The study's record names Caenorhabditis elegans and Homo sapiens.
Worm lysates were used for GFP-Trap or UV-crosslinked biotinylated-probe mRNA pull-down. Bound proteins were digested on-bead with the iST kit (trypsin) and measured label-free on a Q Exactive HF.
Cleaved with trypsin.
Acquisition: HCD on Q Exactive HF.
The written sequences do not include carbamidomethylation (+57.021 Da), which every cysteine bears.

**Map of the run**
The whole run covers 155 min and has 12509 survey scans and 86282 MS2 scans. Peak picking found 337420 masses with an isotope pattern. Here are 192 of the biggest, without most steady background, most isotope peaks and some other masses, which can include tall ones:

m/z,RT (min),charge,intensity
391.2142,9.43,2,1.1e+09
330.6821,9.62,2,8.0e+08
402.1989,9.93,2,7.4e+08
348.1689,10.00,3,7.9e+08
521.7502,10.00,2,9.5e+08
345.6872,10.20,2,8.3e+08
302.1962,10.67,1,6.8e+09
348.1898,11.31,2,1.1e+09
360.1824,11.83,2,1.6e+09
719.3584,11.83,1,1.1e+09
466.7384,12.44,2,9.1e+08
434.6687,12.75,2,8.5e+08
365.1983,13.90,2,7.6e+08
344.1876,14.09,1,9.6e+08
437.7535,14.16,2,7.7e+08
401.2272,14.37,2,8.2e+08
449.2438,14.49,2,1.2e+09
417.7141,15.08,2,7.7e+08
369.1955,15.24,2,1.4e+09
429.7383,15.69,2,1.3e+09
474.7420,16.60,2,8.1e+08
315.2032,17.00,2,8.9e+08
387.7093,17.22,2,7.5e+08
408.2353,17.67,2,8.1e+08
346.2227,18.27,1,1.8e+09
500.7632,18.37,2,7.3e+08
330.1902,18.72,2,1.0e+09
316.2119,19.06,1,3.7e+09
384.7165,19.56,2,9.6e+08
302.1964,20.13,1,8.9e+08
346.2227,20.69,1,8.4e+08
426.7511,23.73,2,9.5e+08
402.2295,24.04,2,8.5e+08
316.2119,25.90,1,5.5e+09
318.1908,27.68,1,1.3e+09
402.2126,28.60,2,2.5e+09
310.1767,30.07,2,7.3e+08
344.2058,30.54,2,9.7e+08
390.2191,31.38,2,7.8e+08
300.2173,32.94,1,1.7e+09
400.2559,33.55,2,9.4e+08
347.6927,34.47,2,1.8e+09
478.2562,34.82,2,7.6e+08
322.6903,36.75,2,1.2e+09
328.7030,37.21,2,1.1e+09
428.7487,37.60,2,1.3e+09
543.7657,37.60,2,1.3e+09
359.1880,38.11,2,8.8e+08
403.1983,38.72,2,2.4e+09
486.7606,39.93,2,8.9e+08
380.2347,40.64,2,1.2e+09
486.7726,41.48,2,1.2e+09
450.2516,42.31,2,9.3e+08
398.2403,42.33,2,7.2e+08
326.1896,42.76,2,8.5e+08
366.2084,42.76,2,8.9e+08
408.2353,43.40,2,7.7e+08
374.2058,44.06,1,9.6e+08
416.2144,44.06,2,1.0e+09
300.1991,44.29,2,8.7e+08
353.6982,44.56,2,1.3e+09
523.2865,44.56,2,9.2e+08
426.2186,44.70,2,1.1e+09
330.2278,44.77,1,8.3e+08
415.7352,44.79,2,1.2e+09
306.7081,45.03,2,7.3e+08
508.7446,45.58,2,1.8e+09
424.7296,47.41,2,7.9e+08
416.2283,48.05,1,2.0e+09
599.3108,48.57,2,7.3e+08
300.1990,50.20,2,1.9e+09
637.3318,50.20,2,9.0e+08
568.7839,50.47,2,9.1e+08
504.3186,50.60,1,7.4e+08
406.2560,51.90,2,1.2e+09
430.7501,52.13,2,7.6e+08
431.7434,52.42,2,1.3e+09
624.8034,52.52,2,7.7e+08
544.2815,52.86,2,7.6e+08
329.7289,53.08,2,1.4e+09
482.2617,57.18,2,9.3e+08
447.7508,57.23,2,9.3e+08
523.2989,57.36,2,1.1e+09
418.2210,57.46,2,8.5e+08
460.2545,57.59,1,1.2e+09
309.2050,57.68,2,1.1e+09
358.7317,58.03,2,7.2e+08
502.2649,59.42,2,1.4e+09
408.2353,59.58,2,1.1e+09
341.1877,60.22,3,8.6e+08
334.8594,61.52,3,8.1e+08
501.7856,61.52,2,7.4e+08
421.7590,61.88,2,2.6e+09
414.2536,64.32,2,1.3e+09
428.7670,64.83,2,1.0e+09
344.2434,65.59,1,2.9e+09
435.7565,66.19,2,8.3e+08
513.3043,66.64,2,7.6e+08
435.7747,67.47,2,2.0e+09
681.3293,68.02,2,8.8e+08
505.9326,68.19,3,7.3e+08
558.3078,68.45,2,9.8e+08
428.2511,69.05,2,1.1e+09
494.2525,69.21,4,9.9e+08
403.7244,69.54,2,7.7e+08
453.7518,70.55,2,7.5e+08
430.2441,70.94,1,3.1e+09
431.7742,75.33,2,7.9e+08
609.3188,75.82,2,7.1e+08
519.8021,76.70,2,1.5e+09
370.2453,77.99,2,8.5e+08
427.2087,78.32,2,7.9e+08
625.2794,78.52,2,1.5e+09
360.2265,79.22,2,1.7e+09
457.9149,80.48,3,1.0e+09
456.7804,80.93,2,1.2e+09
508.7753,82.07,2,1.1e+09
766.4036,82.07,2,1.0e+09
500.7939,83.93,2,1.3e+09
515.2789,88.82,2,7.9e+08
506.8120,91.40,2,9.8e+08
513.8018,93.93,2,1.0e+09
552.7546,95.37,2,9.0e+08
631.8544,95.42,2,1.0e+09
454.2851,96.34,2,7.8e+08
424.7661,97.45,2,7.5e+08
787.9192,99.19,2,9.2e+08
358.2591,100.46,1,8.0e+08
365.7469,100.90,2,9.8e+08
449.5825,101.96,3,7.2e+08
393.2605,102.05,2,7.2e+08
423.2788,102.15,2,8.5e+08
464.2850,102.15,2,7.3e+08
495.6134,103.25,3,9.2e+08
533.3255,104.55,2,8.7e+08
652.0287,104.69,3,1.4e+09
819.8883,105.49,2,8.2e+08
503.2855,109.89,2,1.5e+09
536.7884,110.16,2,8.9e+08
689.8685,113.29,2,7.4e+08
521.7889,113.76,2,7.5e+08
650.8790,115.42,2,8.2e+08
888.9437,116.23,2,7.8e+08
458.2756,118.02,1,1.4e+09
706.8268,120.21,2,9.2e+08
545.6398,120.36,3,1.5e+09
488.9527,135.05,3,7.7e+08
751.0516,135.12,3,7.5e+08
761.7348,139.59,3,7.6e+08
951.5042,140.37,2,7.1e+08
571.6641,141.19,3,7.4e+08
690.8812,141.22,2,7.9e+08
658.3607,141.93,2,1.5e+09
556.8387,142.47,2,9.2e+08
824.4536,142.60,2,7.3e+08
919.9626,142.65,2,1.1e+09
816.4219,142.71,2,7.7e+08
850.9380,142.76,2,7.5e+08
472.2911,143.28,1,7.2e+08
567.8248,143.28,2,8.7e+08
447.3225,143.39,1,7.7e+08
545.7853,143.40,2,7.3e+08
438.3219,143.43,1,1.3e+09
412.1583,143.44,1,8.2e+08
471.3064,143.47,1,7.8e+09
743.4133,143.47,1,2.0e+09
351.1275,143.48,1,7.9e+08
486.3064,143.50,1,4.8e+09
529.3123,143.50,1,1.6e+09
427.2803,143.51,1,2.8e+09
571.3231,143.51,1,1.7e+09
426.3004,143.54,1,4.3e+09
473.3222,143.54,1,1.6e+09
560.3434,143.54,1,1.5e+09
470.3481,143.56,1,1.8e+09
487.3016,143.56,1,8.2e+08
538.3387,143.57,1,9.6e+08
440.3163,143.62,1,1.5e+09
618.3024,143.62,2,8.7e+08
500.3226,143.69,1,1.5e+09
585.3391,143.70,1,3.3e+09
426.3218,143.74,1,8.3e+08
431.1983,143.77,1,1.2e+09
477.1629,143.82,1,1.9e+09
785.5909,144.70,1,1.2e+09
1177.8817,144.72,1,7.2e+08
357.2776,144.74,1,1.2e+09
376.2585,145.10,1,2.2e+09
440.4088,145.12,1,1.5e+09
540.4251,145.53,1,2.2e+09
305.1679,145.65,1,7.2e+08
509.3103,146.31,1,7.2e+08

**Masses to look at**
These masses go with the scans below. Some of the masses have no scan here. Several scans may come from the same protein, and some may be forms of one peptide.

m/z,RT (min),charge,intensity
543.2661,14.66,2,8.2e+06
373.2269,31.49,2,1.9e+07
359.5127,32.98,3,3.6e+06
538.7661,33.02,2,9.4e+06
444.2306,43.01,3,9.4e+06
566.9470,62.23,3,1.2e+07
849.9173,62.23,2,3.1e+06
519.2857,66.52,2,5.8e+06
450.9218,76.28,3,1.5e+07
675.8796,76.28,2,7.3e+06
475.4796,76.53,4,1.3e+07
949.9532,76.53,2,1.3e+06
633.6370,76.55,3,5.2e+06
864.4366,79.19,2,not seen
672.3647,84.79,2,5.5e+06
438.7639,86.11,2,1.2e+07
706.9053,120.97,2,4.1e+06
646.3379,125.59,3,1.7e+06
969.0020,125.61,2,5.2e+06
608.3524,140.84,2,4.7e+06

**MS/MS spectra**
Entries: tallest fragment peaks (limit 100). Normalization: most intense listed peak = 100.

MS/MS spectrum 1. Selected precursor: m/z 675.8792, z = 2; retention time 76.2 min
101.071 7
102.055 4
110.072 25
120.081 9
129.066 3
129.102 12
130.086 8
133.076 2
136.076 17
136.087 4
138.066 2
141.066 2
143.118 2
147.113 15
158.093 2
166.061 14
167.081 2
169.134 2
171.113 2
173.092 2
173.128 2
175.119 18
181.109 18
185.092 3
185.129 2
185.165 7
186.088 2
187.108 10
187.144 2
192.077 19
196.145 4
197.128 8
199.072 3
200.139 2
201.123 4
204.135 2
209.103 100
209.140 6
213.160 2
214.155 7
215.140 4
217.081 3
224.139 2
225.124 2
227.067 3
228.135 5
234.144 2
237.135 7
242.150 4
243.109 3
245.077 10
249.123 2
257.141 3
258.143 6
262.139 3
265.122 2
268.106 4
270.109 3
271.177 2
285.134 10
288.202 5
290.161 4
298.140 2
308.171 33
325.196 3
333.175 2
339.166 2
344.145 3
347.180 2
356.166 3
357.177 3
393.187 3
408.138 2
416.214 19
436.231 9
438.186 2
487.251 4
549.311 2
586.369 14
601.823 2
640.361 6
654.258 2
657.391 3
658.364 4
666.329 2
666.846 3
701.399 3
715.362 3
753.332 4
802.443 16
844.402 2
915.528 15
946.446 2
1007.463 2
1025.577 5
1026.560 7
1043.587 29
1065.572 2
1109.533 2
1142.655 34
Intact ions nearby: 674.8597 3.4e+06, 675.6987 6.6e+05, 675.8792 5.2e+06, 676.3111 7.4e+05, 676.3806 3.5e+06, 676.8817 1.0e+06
Ions assigned: y1 +R (175.12); y2 +L (288.20); y5 +NAL (586.37); y6 +D (701.40); y7 +T (802.44); y8 +I (915.53); y9 +Q (1043.59); y10 +V (1142.66); y11^2+ +H (640.36); b2 +AH (209.10); b3 +V (308.17); b4 +Q (436.23); b5 +I (549.31); y1-NH3 (158.09); y2-NH3 (271.18); y9-H2O (1025.58); y9-NH3 (1026.56); b3-H2O (290.16); a2 (181.11); int. AL (185.13); int. NA (186.09); int. IT-CO (187.14); int. IT-H2O (197.13); int. TD-H2O (199.07); int. VQ-CO (200.14); int. HV-CO (209.14); int. QI-CO (214.16); int. IT (215.14); int. TD (217.08); int. VQ (228.14); int. HV (237.14); int. QI (242.15); imm Q (101.07); imm H (110.07)
Candidate sequences: {"AHVQITDNALLR": 0.99}
Likely co-fragmented peptide: EDVYEDLAPGDK, charge 2, m/z 675.81; its peaks: y1 (147.11); b2 (245.08); y2 (262.14); b3 (344.15); y4 (416.21); y5 (487.25); y7 (715.36); y8 (844.40); y9 (1007.46)

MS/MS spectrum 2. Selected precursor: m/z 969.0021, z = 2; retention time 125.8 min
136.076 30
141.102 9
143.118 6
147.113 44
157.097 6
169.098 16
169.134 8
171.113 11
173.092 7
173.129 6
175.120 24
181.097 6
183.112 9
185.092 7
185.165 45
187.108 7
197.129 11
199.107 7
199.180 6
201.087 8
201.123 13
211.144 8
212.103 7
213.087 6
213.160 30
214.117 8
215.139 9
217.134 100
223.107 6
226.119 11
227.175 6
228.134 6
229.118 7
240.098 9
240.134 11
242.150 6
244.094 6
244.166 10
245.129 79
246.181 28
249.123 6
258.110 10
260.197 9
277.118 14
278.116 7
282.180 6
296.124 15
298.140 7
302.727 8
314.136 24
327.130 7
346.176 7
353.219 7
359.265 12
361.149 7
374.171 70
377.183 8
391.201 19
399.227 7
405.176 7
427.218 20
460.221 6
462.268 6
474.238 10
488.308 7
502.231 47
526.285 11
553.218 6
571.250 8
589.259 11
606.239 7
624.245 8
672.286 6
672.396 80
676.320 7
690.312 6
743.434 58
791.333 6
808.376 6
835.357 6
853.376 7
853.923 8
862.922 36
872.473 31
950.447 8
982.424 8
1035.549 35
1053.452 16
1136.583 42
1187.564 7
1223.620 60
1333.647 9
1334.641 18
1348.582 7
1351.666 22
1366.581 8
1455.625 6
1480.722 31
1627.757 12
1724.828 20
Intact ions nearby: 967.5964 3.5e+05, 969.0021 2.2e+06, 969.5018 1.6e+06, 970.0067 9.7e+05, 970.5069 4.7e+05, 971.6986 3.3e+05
Ions assigned: y1 +K (147.11); y2 +V (246.18); y3 +I (359.27); y4 +E (488.31); y6 +PS (672.40); y7 +A (743.43); y8 +E (872.47); y9 +Y (1035.55); y10 +T (1136.58); y11 +S (1223.62); y12 +Q (1351.67); y13 +E (1480.72); y15 +PF (1724.83); y15^2+ (862.92); b2 +IV (213.16); y12-H2O (1333.65); y12-NH3 (1334.64); y15-H2O^2+ (853.92); a2 (185.17); int. AP-CO (141.10); int. PS-CO (157.10); int. AP (169.10); int. VP-CO (169.13); int. EA-CO (173.09); int. PS (185.09); int. VP (197.13); int. EA (201.09); int. PF-CO (217.13); int. EQ-H2O (240.10); int. PF (245.13); int. FE-CO (249.12); int. EQ (258.11); int. FE (277.12); int. PSE-H2O (296.12); int. EAP (298.14); int. PSE (314.14); int. PFE (374.17); int. FEQ (405.18); int. PSEI (427.22); int. PFEQ (502.23); int. PSEIV (526.29); int. PFEQS (589.26); int. PFEQST (690.31); imm Y (136.08)
Candidate sequences: {"IVPFEQSTYEAPSEIVK": 0.99}

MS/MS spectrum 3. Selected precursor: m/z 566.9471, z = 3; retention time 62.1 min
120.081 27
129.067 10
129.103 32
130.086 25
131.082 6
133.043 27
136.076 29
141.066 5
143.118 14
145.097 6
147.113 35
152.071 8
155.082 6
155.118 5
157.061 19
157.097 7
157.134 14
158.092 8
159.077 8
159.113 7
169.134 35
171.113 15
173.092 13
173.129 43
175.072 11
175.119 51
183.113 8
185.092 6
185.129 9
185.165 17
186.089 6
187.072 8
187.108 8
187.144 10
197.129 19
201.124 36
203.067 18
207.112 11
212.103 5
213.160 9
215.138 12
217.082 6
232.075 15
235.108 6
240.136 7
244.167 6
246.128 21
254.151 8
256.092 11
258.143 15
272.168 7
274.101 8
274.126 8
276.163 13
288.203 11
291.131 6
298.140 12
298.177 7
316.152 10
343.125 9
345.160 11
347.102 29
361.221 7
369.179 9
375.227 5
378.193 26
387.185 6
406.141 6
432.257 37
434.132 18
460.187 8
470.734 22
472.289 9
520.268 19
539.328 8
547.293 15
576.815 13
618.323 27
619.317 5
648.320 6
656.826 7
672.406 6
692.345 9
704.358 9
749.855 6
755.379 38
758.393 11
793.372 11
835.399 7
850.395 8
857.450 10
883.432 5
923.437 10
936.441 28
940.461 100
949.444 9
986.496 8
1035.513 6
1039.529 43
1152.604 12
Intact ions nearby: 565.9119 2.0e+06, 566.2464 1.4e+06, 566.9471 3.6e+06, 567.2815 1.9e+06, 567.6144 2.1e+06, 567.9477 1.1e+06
Ions assigned: y1 +R (175.12); y3 +SV (361.22); y4 +A (432.26); y6 +AD (618.32); y7 +H (755.38); y7^2+ (378.19); y8 +Q (883.43); y9 +G (940.46); y9^2+ (470.73); y10 +V (1039.53); y10^2+ (520.27); y11 +L (1152.60); y11^2+ (576.82); y12^2+ +C (656.83); y13^2+ +A (692.35); y14^2+ +D (749.86); y15^2+ +S (793.37); b2 +IS (201.12); b3 +D (316.15); b4 +A (387.19); y1-NH3 (158.09); y9-NH3 (923.44); y12-NH3^2+ (648.32); b2-H2O (183.11); b3-H2O (298.14); b4-H2O (369.18); a2 (173.13); int. VG-CO (129.10); int. AS-CO (131.08); int. AS-H2O (141.07); int. VG (157.10); int. AS (159.08); int. SV-CO (159.11); int. SD-CO (175.07); int. LV-CO (185.17); int. GQ (186.09); int. DA (187.07); int. SV (187.11); int. SD (203.07); int. LV (213.16); int. AC (232.08); int. ASV-H2O (240.14); int. ASV (258.14); int. ACL (345.16); int. DAC (347.10); int. SDAC (434.13); int. DACL (460.19); imm C(cam) (133.04)
Candidate sequences: {"ISDACLVGQHADASVR": 0.99}

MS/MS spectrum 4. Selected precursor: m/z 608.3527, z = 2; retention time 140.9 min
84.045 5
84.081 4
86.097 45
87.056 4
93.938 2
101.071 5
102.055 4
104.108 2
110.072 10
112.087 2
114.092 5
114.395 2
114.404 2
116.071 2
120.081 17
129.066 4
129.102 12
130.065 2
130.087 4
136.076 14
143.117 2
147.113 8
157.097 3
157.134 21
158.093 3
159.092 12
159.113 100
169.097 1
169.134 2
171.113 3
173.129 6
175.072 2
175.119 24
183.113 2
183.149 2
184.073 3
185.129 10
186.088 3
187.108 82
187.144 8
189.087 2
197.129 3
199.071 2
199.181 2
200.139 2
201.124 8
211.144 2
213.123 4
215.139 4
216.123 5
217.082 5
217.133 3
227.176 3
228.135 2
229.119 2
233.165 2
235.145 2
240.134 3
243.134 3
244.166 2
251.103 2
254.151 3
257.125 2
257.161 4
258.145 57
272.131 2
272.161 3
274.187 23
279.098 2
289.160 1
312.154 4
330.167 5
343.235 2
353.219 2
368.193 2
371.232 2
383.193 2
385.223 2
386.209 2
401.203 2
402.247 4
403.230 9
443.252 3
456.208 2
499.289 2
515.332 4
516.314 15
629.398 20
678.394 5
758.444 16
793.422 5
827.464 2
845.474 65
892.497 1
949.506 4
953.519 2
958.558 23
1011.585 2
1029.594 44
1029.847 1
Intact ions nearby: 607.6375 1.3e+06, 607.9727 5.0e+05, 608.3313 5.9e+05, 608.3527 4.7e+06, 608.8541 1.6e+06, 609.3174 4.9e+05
Ions assigned: y1 +R (175.12); y2 +V (274.19); y3 +E (403.23); y4 +L (516.31); y5 +L (629.40); y6 +E (758.44); y7 +S (845.47); y8 +L (958.56); y9 +A (1029.59); b2 +SV (187.11); b3 +A (258.15); b4 +L (371.23); y1-NH3 (158.09); y2-NH3 (257.16); y3-H2O (385.22); y4-NH3 (499.29); y7-H2O (827.46); y9-H2O (1011.59); b2-H2O (169.10); b3-H2O (240.13); b4-H2O (353.22); a2 (159.11); a4 (343.24); int. VA-CO (143.12); int. AL-CO (157.13); int. VA (171.11); int. LS-CO (173.13); int. LS-H2O (183.11); int. AL (185.13); int. SE-CO (189.09); int. SE-H2O (199.07); int. LL-CO (199.18); int. LS (201.12); int. EL-CO (215.14); int. SE (217.08); int. LL (227.18); int. EV (229.12); int. EL (243.13); int. ALS-H2O (254.15); int. ALS (272.16); int. LSE-H2O (312.15); int. LSE (330.17); int. ALSE (401.20); int. LSEL (443.25); imm E-H2O (84.05); imm L/I (86.10); imm E (102.06); imm R-NH3 (112.09)
Candidate sequences: {"SVALSELLEVR": 0.99}

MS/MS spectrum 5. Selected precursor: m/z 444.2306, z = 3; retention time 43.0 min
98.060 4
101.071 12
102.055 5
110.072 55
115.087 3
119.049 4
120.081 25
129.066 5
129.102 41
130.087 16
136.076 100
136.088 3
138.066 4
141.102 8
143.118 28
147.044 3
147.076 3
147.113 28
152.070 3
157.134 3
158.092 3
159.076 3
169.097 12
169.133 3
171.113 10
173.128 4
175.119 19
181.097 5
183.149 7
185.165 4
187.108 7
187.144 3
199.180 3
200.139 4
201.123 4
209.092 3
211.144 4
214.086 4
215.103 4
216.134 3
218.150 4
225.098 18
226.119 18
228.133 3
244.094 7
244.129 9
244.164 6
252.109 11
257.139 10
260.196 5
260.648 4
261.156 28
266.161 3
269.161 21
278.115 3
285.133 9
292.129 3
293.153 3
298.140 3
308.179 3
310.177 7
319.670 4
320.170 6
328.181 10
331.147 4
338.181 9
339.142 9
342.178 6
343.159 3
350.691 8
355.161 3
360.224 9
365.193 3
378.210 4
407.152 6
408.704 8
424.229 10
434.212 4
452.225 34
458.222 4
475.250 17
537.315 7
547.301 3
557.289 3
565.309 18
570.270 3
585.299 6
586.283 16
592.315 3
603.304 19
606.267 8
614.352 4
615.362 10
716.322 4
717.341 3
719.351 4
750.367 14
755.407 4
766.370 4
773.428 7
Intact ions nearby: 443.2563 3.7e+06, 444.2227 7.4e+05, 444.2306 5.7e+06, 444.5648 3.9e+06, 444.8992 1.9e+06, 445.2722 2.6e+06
Ions assigned: y1 +K (147.11); y2 +N (261.16); y3 +V (360.22); y4 +D (475.25); y5 +Q (603.30); y6 +Y (766.37); b2 +LS (201.12); b3 +H (338.18); b4 +N (452.23); b5 +I (565.31); y1-H2O (129.10); y1-NH3 (130.09); y2-NH3 (244.13); y4-NH3 (458.22); y5-H2O (585.30); y5-NH3 (586.28); y5-H2O^2+ (293.15); b3-H2O (320.17); b4-H2O (434.21); b5-H2O (547.30); a2 (173.13); a4 (424.23); a5 (537.32); int. DV-CO (187.11); int. NI-CO (200.14); int. DV (215.10); int. SH (225.10); int. NI (228.13); int. QD (244.09); int. HN (252.11); int. YQ (292.13); int. SHN (339.14); int. QDV (343.16); int. HNI (365.19); imm Q (101.07); imm H (110.07); imm Y (136.08)
Candidate sequences: {"LSHNIYQDVNK": 0.99}

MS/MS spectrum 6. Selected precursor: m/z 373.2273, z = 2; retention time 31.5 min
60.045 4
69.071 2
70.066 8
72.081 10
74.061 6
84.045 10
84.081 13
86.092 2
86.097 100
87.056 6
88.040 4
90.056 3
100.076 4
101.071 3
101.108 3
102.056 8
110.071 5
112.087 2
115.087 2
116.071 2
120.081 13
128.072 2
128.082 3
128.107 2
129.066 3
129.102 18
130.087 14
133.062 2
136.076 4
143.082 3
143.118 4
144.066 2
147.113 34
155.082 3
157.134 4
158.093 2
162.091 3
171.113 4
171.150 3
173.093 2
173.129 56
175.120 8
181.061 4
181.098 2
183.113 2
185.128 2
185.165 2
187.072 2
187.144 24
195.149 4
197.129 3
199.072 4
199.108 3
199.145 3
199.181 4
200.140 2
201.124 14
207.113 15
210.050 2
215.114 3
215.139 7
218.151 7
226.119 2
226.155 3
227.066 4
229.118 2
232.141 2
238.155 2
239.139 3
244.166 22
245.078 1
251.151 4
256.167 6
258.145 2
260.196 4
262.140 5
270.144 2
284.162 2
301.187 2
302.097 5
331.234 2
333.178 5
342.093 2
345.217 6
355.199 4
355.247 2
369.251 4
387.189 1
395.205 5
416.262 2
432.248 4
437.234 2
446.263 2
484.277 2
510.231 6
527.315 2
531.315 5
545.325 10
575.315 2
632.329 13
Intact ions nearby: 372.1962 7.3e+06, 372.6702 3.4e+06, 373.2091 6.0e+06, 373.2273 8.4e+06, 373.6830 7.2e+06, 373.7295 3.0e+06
Ions assigned: nothing assigned
Candidate sequences: unassigned

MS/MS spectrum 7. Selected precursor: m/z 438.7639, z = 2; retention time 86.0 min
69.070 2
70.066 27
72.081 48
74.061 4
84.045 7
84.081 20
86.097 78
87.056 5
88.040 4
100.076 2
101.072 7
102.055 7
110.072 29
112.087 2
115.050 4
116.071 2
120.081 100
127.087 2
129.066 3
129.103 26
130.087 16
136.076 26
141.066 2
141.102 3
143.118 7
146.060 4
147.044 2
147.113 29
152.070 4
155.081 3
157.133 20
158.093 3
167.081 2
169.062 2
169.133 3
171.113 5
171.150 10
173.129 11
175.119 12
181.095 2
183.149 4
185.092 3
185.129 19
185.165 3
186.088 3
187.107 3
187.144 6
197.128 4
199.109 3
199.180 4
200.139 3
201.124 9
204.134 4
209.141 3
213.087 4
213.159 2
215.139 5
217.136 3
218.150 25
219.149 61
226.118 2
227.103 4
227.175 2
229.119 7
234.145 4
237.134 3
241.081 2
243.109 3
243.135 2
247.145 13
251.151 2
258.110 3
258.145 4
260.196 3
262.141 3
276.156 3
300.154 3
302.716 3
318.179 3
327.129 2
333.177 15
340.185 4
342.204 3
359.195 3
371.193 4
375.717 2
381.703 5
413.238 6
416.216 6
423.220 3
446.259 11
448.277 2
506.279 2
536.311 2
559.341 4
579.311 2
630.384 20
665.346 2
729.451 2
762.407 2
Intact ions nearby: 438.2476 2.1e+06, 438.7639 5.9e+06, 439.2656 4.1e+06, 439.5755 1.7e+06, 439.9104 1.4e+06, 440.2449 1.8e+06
Ions assigned: y1 +K (147.11); y2 +A (218.15); y3 +D (333.18); y4 +I (446.26); y5 +I (559.34); y6 +A (630.38); y7 +V (729.45); b2 +FV (247.15); b3 +A (318.18); y1-H2O (129.10); y1-NH3 (130.09); y2-H2O (200.14); y2-NH3 (201.12); a2 (219.15); int. VA-CO (143.12); int. AI-CO (157.13); int. VA (171.11); int. AI (185.13); int. II-CO (199.18); int. II (227.18); int. ID (229.12); int. IDA (300.15); int. IID (342.20); int. AIID (413.24); imm V (72.08); imm K-NH3 (84.08); imm L/I (86.10); imm D (88.04); imm F (120.08)
Candidate sequences: {"FVAIIDAK": 0.99}

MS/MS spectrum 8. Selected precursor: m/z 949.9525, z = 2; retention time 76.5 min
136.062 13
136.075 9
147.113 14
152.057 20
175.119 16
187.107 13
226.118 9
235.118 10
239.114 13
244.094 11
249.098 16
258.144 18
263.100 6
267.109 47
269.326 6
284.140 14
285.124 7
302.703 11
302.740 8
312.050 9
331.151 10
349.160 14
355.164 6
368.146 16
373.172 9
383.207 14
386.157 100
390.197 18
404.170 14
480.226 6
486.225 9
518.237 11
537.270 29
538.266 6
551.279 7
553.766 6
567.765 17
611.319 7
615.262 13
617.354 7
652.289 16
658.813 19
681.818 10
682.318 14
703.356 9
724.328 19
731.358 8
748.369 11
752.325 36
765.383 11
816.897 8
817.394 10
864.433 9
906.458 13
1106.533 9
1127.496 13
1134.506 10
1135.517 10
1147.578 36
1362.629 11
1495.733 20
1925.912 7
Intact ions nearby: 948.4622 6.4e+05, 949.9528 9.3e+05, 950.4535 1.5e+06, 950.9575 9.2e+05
Ions assigned: y1 +K (147.11); y3 +NE (390.20); y4 +F (537.27); y5 +D (652.29); y6 +I (765.38); y7 +V (864.43); y9 +PW (1147.58); y12 +PNH (1495.73); y12^2+ (748.37); y13^2+ +H (816.90); b2 +HE (267.11); b3 +H (404.17); b5 +PN (615.26); b6 +H (752.33); b8^2+ +PW (518.24); b9 +V (1134.51); b9^2+ (567.77); b11 +ID (1362.63); b11^2+ (681.82); y2-H2O (258.14); y3-NH3 (373.17); b2-H2O (249.10); b3-H2O (386.16); a2 (239.11); a6 (724.33); a9 (1106.53); int. HP (235.12); int. NE (244.09); int. PW (284.14); int. HPN (349.16); int. PWV (383.21); int. PWVID (611.32); int. PNHPWV (731.36); b11^2+ 13C (682.32); y13^2+ 13C (817.39); b9 13C (1135.52)
Candidate sequences: {"HEHPNHPWVIDFNEK": 0.99}

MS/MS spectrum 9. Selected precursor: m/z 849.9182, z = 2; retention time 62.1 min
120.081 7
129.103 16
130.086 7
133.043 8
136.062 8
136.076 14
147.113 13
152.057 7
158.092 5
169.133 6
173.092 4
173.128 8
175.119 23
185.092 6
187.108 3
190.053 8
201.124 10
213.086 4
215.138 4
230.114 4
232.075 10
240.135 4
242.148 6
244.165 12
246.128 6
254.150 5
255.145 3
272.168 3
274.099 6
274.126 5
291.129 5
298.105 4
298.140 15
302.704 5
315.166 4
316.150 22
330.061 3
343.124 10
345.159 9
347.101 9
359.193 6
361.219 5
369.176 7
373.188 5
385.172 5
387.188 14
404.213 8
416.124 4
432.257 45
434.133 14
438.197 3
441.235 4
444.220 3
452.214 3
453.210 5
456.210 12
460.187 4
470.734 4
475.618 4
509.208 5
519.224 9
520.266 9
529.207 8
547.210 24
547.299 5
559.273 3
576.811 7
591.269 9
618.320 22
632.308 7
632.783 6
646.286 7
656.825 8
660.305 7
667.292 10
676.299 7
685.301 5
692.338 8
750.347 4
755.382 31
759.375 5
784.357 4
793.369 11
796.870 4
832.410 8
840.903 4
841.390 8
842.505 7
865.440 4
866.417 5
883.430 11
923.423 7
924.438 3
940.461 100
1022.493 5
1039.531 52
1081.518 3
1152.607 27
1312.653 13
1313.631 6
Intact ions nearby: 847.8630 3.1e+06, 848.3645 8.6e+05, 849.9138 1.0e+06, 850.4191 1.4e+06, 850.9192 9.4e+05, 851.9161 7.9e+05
Same neutral mass as scan 3, at another charge and at about the same time. Recurring here: that scan's y9^2+, y10, y10^2+, y11, y11^2+, y12^2+, y13^2+ and y15^2+.
Ions assigned: y1 +R (175.12); y3 +SV (361.22); y4 +A (432.26); y6 +AD (618.32); y7 +H (755.38); y8 +Q (883.43); y9 +G (940.46); y9^2+ (470.73); y10 +V (1039.53); y10^2+ (520.27); y11 +L (1152.61); y11^2+ (576.81); y12 +C (1312.65); y12^2+ (656.83); y13^2+ +A (692.34); y15^2+ +SD (793.37); b2 +IS (201.12); b3 +D (316.15); b4 +A (387.19); b5 +C (547.21); b6 +L (660.31); b7 +V (759.38); b10 +GQH (1081.52); y1-NH3 (158.09); y8-H2O (865.44); y8-NH3 (866.42); y9-NH3 (923.42); y10-NH3 (1022.49); y15-H2O^2+ (784.36); b3-H2O (298.14); b4-H2O (369.18); b5-H2O (529.21); a2 (173.13); a4 (359.19); a5 (519.22); a6 (632.31); prec-H2O^2+ (840.90); prec-NH3^2+ (841.39); int. SV (187.11); int. AC (232.08); int. ACL (345.16); int. DAC (347.10); int. CLV (373.19); int. SDAC (434.13); int. DACL (460.19); imm C(cam) (133.04)
Candidate sequences: {"ISDACLVGQHADASVR": 0.99}

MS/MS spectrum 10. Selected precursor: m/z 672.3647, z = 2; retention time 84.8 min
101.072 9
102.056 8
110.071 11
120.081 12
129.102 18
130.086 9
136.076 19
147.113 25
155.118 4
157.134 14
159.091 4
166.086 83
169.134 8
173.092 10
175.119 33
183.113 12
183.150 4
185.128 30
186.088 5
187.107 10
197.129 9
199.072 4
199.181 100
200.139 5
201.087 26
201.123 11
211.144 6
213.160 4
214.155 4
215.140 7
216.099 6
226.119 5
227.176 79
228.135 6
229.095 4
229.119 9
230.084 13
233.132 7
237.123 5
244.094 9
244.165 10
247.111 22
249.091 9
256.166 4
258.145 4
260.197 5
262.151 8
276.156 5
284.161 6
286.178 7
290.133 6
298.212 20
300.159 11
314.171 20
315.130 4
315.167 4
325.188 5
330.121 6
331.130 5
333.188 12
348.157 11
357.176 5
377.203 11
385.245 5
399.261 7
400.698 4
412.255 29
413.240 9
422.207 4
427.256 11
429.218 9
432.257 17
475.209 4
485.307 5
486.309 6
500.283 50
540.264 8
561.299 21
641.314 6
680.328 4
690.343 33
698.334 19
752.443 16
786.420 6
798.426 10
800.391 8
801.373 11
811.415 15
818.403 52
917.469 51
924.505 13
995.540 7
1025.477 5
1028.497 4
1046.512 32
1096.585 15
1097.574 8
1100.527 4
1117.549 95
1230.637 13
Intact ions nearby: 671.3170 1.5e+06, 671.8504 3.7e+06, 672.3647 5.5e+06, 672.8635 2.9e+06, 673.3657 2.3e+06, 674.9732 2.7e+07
Ions assigned: y1 +R (175.12); y2 +S (262.15); y3 +A (333.19); y4 +V (432.26); y5 +E (561.30); y6 +E (690.34); y7 +Q (818.40); y8 +V (917.47); y9 +E (1046.51); y10 +A (1117.55); y11 +L (1230.64); b2 +IL (227.18); b3 +A (298.21); b4 +E (427.26); y7-H2O (800.39); y7-NH3 (801.37); y7-H2O^2+ (400.70); y9-H2O (1028.50); y10-NH3 (1100.53); a2 (199.18); a4 (399.26); int. LA-CO (157.13); int. AE-CO (173.09); int. LA (185.13); int. VQ-CO (200.14); int. AE (201.09); int. EV-CO (201.12); int. VQ (228.14); int. EV (229.12); int. VAS (258.15); int. LAE (314.17); int. EVQ (357.18); int. LAEV (413.24); imm Q (101.07); imm E (102.06)
Candidate sequences: {"ILAEVQEEVASR": 0.99}
Likely co-fragmented peptide: VM(ox)TALLGTYTEK, charge 2, m/z 671.85; its peaks: y1 (147.11); b2 (247.11); y2 (276.16); b3 (348.16); y3 (377.20); y4 (540.26); y5 (641.31); y6 (698.33); y7 (811.42); y8 (924.51); y9 (995.54); y10 (1096.59)

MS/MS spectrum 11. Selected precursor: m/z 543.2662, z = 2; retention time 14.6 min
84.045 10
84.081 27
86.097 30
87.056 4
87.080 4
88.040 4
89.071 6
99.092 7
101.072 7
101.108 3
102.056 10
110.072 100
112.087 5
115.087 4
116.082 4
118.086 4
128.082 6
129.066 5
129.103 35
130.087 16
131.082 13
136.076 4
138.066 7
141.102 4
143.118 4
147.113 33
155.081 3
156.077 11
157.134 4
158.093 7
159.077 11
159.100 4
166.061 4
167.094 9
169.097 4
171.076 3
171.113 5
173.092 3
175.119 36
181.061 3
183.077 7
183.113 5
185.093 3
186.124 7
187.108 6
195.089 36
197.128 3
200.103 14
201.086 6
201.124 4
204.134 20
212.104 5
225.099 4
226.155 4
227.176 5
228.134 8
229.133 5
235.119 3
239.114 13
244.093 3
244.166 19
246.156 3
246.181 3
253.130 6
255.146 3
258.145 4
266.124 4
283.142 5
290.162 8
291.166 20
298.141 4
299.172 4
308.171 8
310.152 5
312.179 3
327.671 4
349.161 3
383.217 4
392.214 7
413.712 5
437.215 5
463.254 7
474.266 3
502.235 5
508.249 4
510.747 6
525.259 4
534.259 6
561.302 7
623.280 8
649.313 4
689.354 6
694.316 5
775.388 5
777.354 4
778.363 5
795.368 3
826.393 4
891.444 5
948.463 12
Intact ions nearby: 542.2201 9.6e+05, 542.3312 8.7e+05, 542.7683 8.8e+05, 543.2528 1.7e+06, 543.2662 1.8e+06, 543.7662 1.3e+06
Ions assigned: y1 +K (147.11); y2 +G (204.13); y3 +S (291.17); y4 +T (392.21); y5 +A (463.25); y7 +AD (649.31); y8 +E (778.36); y9 +I (891.44); y10 +G (948.46); b2 +HG (195.09); b3 +I (308.17); b4 +E (437.22); b5 +A (508.25); b6 +D (623.28); b7 +A (694.32); b8 +T (795.37); y1-H2O (129.10); y1-NH3 (130.09); y2-H2O (186.12); y2-NH3 (187.11); b3-H2O (290.16); b8-H2O (777.35); a2 (167.09); prec-H2O^2+ (534.26); int. GI-CO (143.12); int. AT-H2O (155.08); int. GI (171.11); int. AT (173.09); int. EA-H2O (183.08); int. EA (201.09); imm E-H2O (84.05); imm K-NH3 (84.08); imm L/I (86.10); imm D (88.04); imm K (101.11); imm E (102.06); imm H (110.07)
Candidate sequences: {"HGIEADATSGK": 0.99}

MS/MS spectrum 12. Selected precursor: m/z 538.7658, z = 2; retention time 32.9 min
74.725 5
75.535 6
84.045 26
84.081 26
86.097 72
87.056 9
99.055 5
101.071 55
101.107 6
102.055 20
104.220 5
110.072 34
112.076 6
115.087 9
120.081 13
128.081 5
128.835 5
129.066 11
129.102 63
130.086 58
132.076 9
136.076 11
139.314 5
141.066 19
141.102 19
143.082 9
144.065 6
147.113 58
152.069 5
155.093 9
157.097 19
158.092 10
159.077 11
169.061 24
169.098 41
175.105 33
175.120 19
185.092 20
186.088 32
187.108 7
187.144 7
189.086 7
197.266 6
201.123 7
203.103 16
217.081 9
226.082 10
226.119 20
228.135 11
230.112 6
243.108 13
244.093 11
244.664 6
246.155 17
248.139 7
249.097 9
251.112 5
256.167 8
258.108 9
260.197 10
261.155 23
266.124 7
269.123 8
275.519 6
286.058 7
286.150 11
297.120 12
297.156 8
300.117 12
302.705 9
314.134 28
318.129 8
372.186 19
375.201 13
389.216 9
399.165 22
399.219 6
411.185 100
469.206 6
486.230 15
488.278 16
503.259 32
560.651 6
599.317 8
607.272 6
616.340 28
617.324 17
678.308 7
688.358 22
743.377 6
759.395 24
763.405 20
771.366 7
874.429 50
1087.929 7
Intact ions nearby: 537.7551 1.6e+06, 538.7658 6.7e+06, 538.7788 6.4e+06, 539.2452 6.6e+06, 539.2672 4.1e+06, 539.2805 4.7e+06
Ions assigned: y1 +R (175.12); y2 +A (246.16); y3 +E (375.20); y4 +I (488.28); y5 +E (617.32); y6 +A (688.36); y7 +A (759.40); y8 +D (874.43); b2 +TT (203.10); b3 +D (318.13); y1-NH3 (158.09); y5-H2O (599.32); b2-H2O (185.09); b3-H2O (300.12); a2 (175.11); int. DAA (258.11); imm E-H2O (84.05); imm L/I (86.10); imm E (102.06)
Candidate sequences: {"TTDAAEIEAR": 0.99}
Likely co-fragmented peptide: ANQFLNQNK, charge 2, m/z 538.78; its peaks: y1 (147.11); b2 (186.09); y2 (261.16); y3 (389.22); y4 (503.26); y5 (616.34); y6 (763.41)

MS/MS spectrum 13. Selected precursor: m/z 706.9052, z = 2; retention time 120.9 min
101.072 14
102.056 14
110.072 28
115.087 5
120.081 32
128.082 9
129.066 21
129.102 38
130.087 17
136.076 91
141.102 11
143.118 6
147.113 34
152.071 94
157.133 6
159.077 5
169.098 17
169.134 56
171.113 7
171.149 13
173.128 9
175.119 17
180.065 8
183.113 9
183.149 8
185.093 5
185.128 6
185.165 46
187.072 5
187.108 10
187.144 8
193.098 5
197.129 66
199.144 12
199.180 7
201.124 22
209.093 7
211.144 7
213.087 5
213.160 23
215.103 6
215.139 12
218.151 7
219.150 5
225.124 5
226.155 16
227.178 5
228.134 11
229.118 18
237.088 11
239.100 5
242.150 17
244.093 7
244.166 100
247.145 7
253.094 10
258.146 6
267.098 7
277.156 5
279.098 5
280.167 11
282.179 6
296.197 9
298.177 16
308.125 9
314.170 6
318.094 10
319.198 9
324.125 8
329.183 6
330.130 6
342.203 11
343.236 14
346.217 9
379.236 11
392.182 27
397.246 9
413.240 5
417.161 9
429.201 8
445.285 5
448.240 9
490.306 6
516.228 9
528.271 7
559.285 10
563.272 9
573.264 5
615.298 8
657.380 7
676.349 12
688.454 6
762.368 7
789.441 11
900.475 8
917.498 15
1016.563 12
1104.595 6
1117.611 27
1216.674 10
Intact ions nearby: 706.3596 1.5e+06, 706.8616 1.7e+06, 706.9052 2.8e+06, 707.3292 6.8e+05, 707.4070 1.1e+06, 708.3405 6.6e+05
Ions assigned: y1 +K (147.11); y2 +A (218.15); y3 +T (319.20); y4 +E (448.24); y5 +D (563.27); y6 +L (676.35); y7 +L (789.44); y8 +Q (917.50); y9 +V (1016.56); y10 +T (1117.61); y11 +V (1216.67); b2 +VP (197.13); b3 +V (296.20); b4 +T (397.25); y1-H2O (129.10); y1-NH3 (130.09); y2-NH3 (201.12); y8-NH3 (900.48); b4-H2O (379.24); a2 (169.13); int. PVT-H2O (280.17); int. PVT (298.18); int. TVQ (329.18); int. LLD (342.20); int. DETA (417.16); imm Q (101.07); imm E (102.06)
Candidate sequences: {"VPVTVQLLDETAK": 0.99}

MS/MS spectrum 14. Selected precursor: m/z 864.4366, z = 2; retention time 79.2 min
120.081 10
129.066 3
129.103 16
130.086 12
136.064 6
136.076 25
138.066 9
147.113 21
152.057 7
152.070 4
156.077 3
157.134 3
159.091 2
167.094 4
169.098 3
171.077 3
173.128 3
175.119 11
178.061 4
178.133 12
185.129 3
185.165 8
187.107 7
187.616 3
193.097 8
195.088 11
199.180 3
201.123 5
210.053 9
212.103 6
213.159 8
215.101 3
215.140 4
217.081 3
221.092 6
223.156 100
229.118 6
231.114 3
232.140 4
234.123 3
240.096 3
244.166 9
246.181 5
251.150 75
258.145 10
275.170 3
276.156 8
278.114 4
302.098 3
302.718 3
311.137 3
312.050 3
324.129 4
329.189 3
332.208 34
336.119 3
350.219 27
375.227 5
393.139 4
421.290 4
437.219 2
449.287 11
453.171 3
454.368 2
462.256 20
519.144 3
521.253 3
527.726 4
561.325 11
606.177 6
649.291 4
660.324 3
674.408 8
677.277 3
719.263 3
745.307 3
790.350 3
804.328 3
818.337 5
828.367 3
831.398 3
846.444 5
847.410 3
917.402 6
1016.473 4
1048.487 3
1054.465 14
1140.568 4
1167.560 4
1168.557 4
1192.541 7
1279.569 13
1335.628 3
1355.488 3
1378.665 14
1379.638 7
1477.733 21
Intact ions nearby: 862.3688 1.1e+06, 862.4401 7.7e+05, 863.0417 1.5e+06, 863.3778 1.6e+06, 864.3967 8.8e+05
Ions assigned: y1 +K (147.11); y2 +E (276.16); y3 +V (375.23); y4 +S (462.26); y5 +V (561.33); y6 +I (674.41); y11 (1192.54); y12 +S (1279.57); y13 +V (1378.67); y14 +V (1477.73); b2 +HI (251.15); b3 +V (350.22); b4 +V (449.29); b10 (1054.47); b11 +I (1167.56); y1-H2O (129.10); y1-NH3 (130.09); y2-H2O (258.15); b3-H2O (332.21); b13-H2O (1335.63); a2 (223.16); a4 (421.29); int. VS-H2O (169.10); int. IV-CO (185.17); int. VS (187.11); int. DI-CO (201.12); int. IV (213.16); int. DI (229.12); int. EGD (302.10); b11 13C (1168.56)
Candidate sequences: {"HIVVSGCEGDIVSVEK": 0.99}

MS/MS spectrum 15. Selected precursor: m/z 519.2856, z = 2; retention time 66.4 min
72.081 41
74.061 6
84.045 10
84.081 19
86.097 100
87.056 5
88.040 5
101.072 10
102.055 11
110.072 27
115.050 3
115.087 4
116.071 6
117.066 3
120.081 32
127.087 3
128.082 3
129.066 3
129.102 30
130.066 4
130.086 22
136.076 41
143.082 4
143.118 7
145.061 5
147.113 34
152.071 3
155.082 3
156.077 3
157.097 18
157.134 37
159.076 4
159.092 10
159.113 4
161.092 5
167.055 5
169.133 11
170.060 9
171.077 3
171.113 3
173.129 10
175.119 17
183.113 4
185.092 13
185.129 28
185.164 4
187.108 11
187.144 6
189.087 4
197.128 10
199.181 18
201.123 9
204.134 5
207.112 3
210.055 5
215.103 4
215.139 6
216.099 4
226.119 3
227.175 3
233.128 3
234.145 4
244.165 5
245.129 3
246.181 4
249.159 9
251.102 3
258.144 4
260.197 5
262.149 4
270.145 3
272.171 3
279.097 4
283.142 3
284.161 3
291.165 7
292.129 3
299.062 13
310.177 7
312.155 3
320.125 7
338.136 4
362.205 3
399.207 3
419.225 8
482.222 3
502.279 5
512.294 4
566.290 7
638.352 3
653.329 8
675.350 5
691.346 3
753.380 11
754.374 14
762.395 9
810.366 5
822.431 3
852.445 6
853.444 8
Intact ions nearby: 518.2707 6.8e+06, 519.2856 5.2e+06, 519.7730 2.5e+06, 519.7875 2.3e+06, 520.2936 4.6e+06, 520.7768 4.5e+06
Ions assigned: y1 +K (147.11); y2 +G (204.13); y3 +S (291.17); y4 +A (362.21); y5 +G (419.23); y6 +F (566.29); y7 +S (653.33); y8 +T (754.37); y9 +V (853.44); b2 +AL (185.13); y1-H2O (129.10); y1-NH3 (130.09); y2-NH3 (187.11); a2 (157.13); int. GAS (216.10); int. SFG (292.13); imm V (72.08); imm T (74.06); imm K-NH3 (84.08); imm L/I (86.10); imm F (120.08)
Candidate sequences: {"ALVTSFGASGK": 0.99}

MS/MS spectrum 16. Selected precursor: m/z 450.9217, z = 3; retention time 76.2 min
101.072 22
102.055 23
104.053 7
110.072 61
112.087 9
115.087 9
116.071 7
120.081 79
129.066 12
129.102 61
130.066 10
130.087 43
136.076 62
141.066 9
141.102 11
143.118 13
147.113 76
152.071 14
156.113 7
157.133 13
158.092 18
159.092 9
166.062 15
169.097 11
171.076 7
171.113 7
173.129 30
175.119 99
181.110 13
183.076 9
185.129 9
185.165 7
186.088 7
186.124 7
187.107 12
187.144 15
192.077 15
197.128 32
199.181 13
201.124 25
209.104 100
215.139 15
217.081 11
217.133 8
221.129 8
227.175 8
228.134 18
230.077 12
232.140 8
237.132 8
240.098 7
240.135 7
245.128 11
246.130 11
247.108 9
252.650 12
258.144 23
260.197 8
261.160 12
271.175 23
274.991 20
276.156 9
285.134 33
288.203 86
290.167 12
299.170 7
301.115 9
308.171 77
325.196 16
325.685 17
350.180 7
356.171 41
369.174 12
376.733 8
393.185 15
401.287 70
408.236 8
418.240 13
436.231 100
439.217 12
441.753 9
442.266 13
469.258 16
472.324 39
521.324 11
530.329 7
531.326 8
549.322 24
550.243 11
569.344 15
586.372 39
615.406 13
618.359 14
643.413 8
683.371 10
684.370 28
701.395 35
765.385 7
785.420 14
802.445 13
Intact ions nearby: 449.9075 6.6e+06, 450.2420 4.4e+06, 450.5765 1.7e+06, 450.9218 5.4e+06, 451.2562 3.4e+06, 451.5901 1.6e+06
Same neutral mass as scan 1, in a different charge state and at about the same time. Shared peaks include that scan's b2, b3, b4, y1, y2, y5, y6 and y7.
Ions assigned: y1 +R (175.12); y2 +L (288.20); y3 +L (401.29); y4 +A (472.32); y5 +N (586.37); y6 +D (701.40); y7 +T (802.45); b2 +AH (209.10); b3 +V (308.17); b4 +Q (436.23); b6^2+ +IT (325.69); b7 +D (765.39); y1-NH3 (158.09); y2-NH3 (271.18); y5-NH3 (569.34); y6-NH3 (684.37); y7-NH3 (785.42); a2 (181.11); a4 (408.24); int. AL-CO (157.13); int. AL (185.13); int. NA (186.09); int. IT-CO (187.14); int. IT-H2O (197.13); int. LL-CO (199.18); int. IT (215.14); int. TD (217.08); int. LL (227.18); int. VQ (228.13); int. DN (230.08); int. NAL (299.17); int. DNA (301.12); int. VQIT (442.27); imm Q (101.07); imm H (110.07); imm R-NH3 (112.09)
Candidate sequences: {"AHVQITDNALLR": 0.99}

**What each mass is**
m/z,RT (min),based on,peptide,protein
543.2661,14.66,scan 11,HGIEADATSGK,npp-12
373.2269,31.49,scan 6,unassigned,-
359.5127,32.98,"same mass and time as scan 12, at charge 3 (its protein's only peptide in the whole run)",TTDAAEIEAR,drr-2 (rests on one peptide)
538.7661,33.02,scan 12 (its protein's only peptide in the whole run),TTDAAEIEAR,drr-2 (rests on one peptide)
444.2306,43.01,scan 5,LSHNIYQDVNK,plc-4
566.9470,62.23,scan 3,ISDACLVGQHADASVR,npp-12
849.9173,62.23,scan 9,ISDACLVGQHADASVR,npp-12
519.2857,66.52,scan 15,ALVTSFGASGK,cope-1
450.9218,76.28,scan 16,AHVQITDNALLR,npp-12
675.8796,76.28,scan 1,AHVQITDNALLR,npp-12
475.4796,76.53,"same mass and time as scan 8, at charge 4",HEHPNHPWVIDFNEK,cope-1
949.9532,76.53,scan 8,HEHPNHPWVIDFNEK,cope-1
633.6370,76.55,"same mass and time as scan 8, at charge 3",HEHPNHPWVIDFNEK,cope-1
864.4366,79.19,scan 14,HIVVSGCEGDIVSVEK,npp-12
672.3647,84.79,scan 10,ILAEVQEEVASR,cope-1
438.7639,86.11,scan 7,FVAIIDAK,npp-12
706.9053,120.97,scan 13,VPVTVQLLDETAK,npp-12
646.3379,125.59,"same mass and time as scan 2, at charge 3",IVPFEQSTYEAPSEIVK,npp-12
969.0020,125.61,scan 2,IVPFEQSTYEAPSEIVK,npp-12
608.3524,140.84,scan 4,SVALSELLEVR,plc-4

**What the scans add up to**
- Scans 1, 2, 3, 7, 9, 11, 13, 14 and 16: 7 peptides of BIG2 domain-containing protein (npp-12, P91495). These scans cover residues 174-190, 411-418, 564-575, 788-798, 887-902, 1648-1663 and 1713-1725 of its 1847 residues.
- Scans 4 and 5: 2 peptides of Phosphoinositide phospholipase C (plc-4, Q21754). These scans cover residues 73-83 and 505-515 of its 751 residues.
- Scans 8, 10 and 15: 3 peptides of Coatomer subunit epsilon (cope-1, O62246). These scans cover residues 87-98, 173-183 and 265-279 of its 292 residues.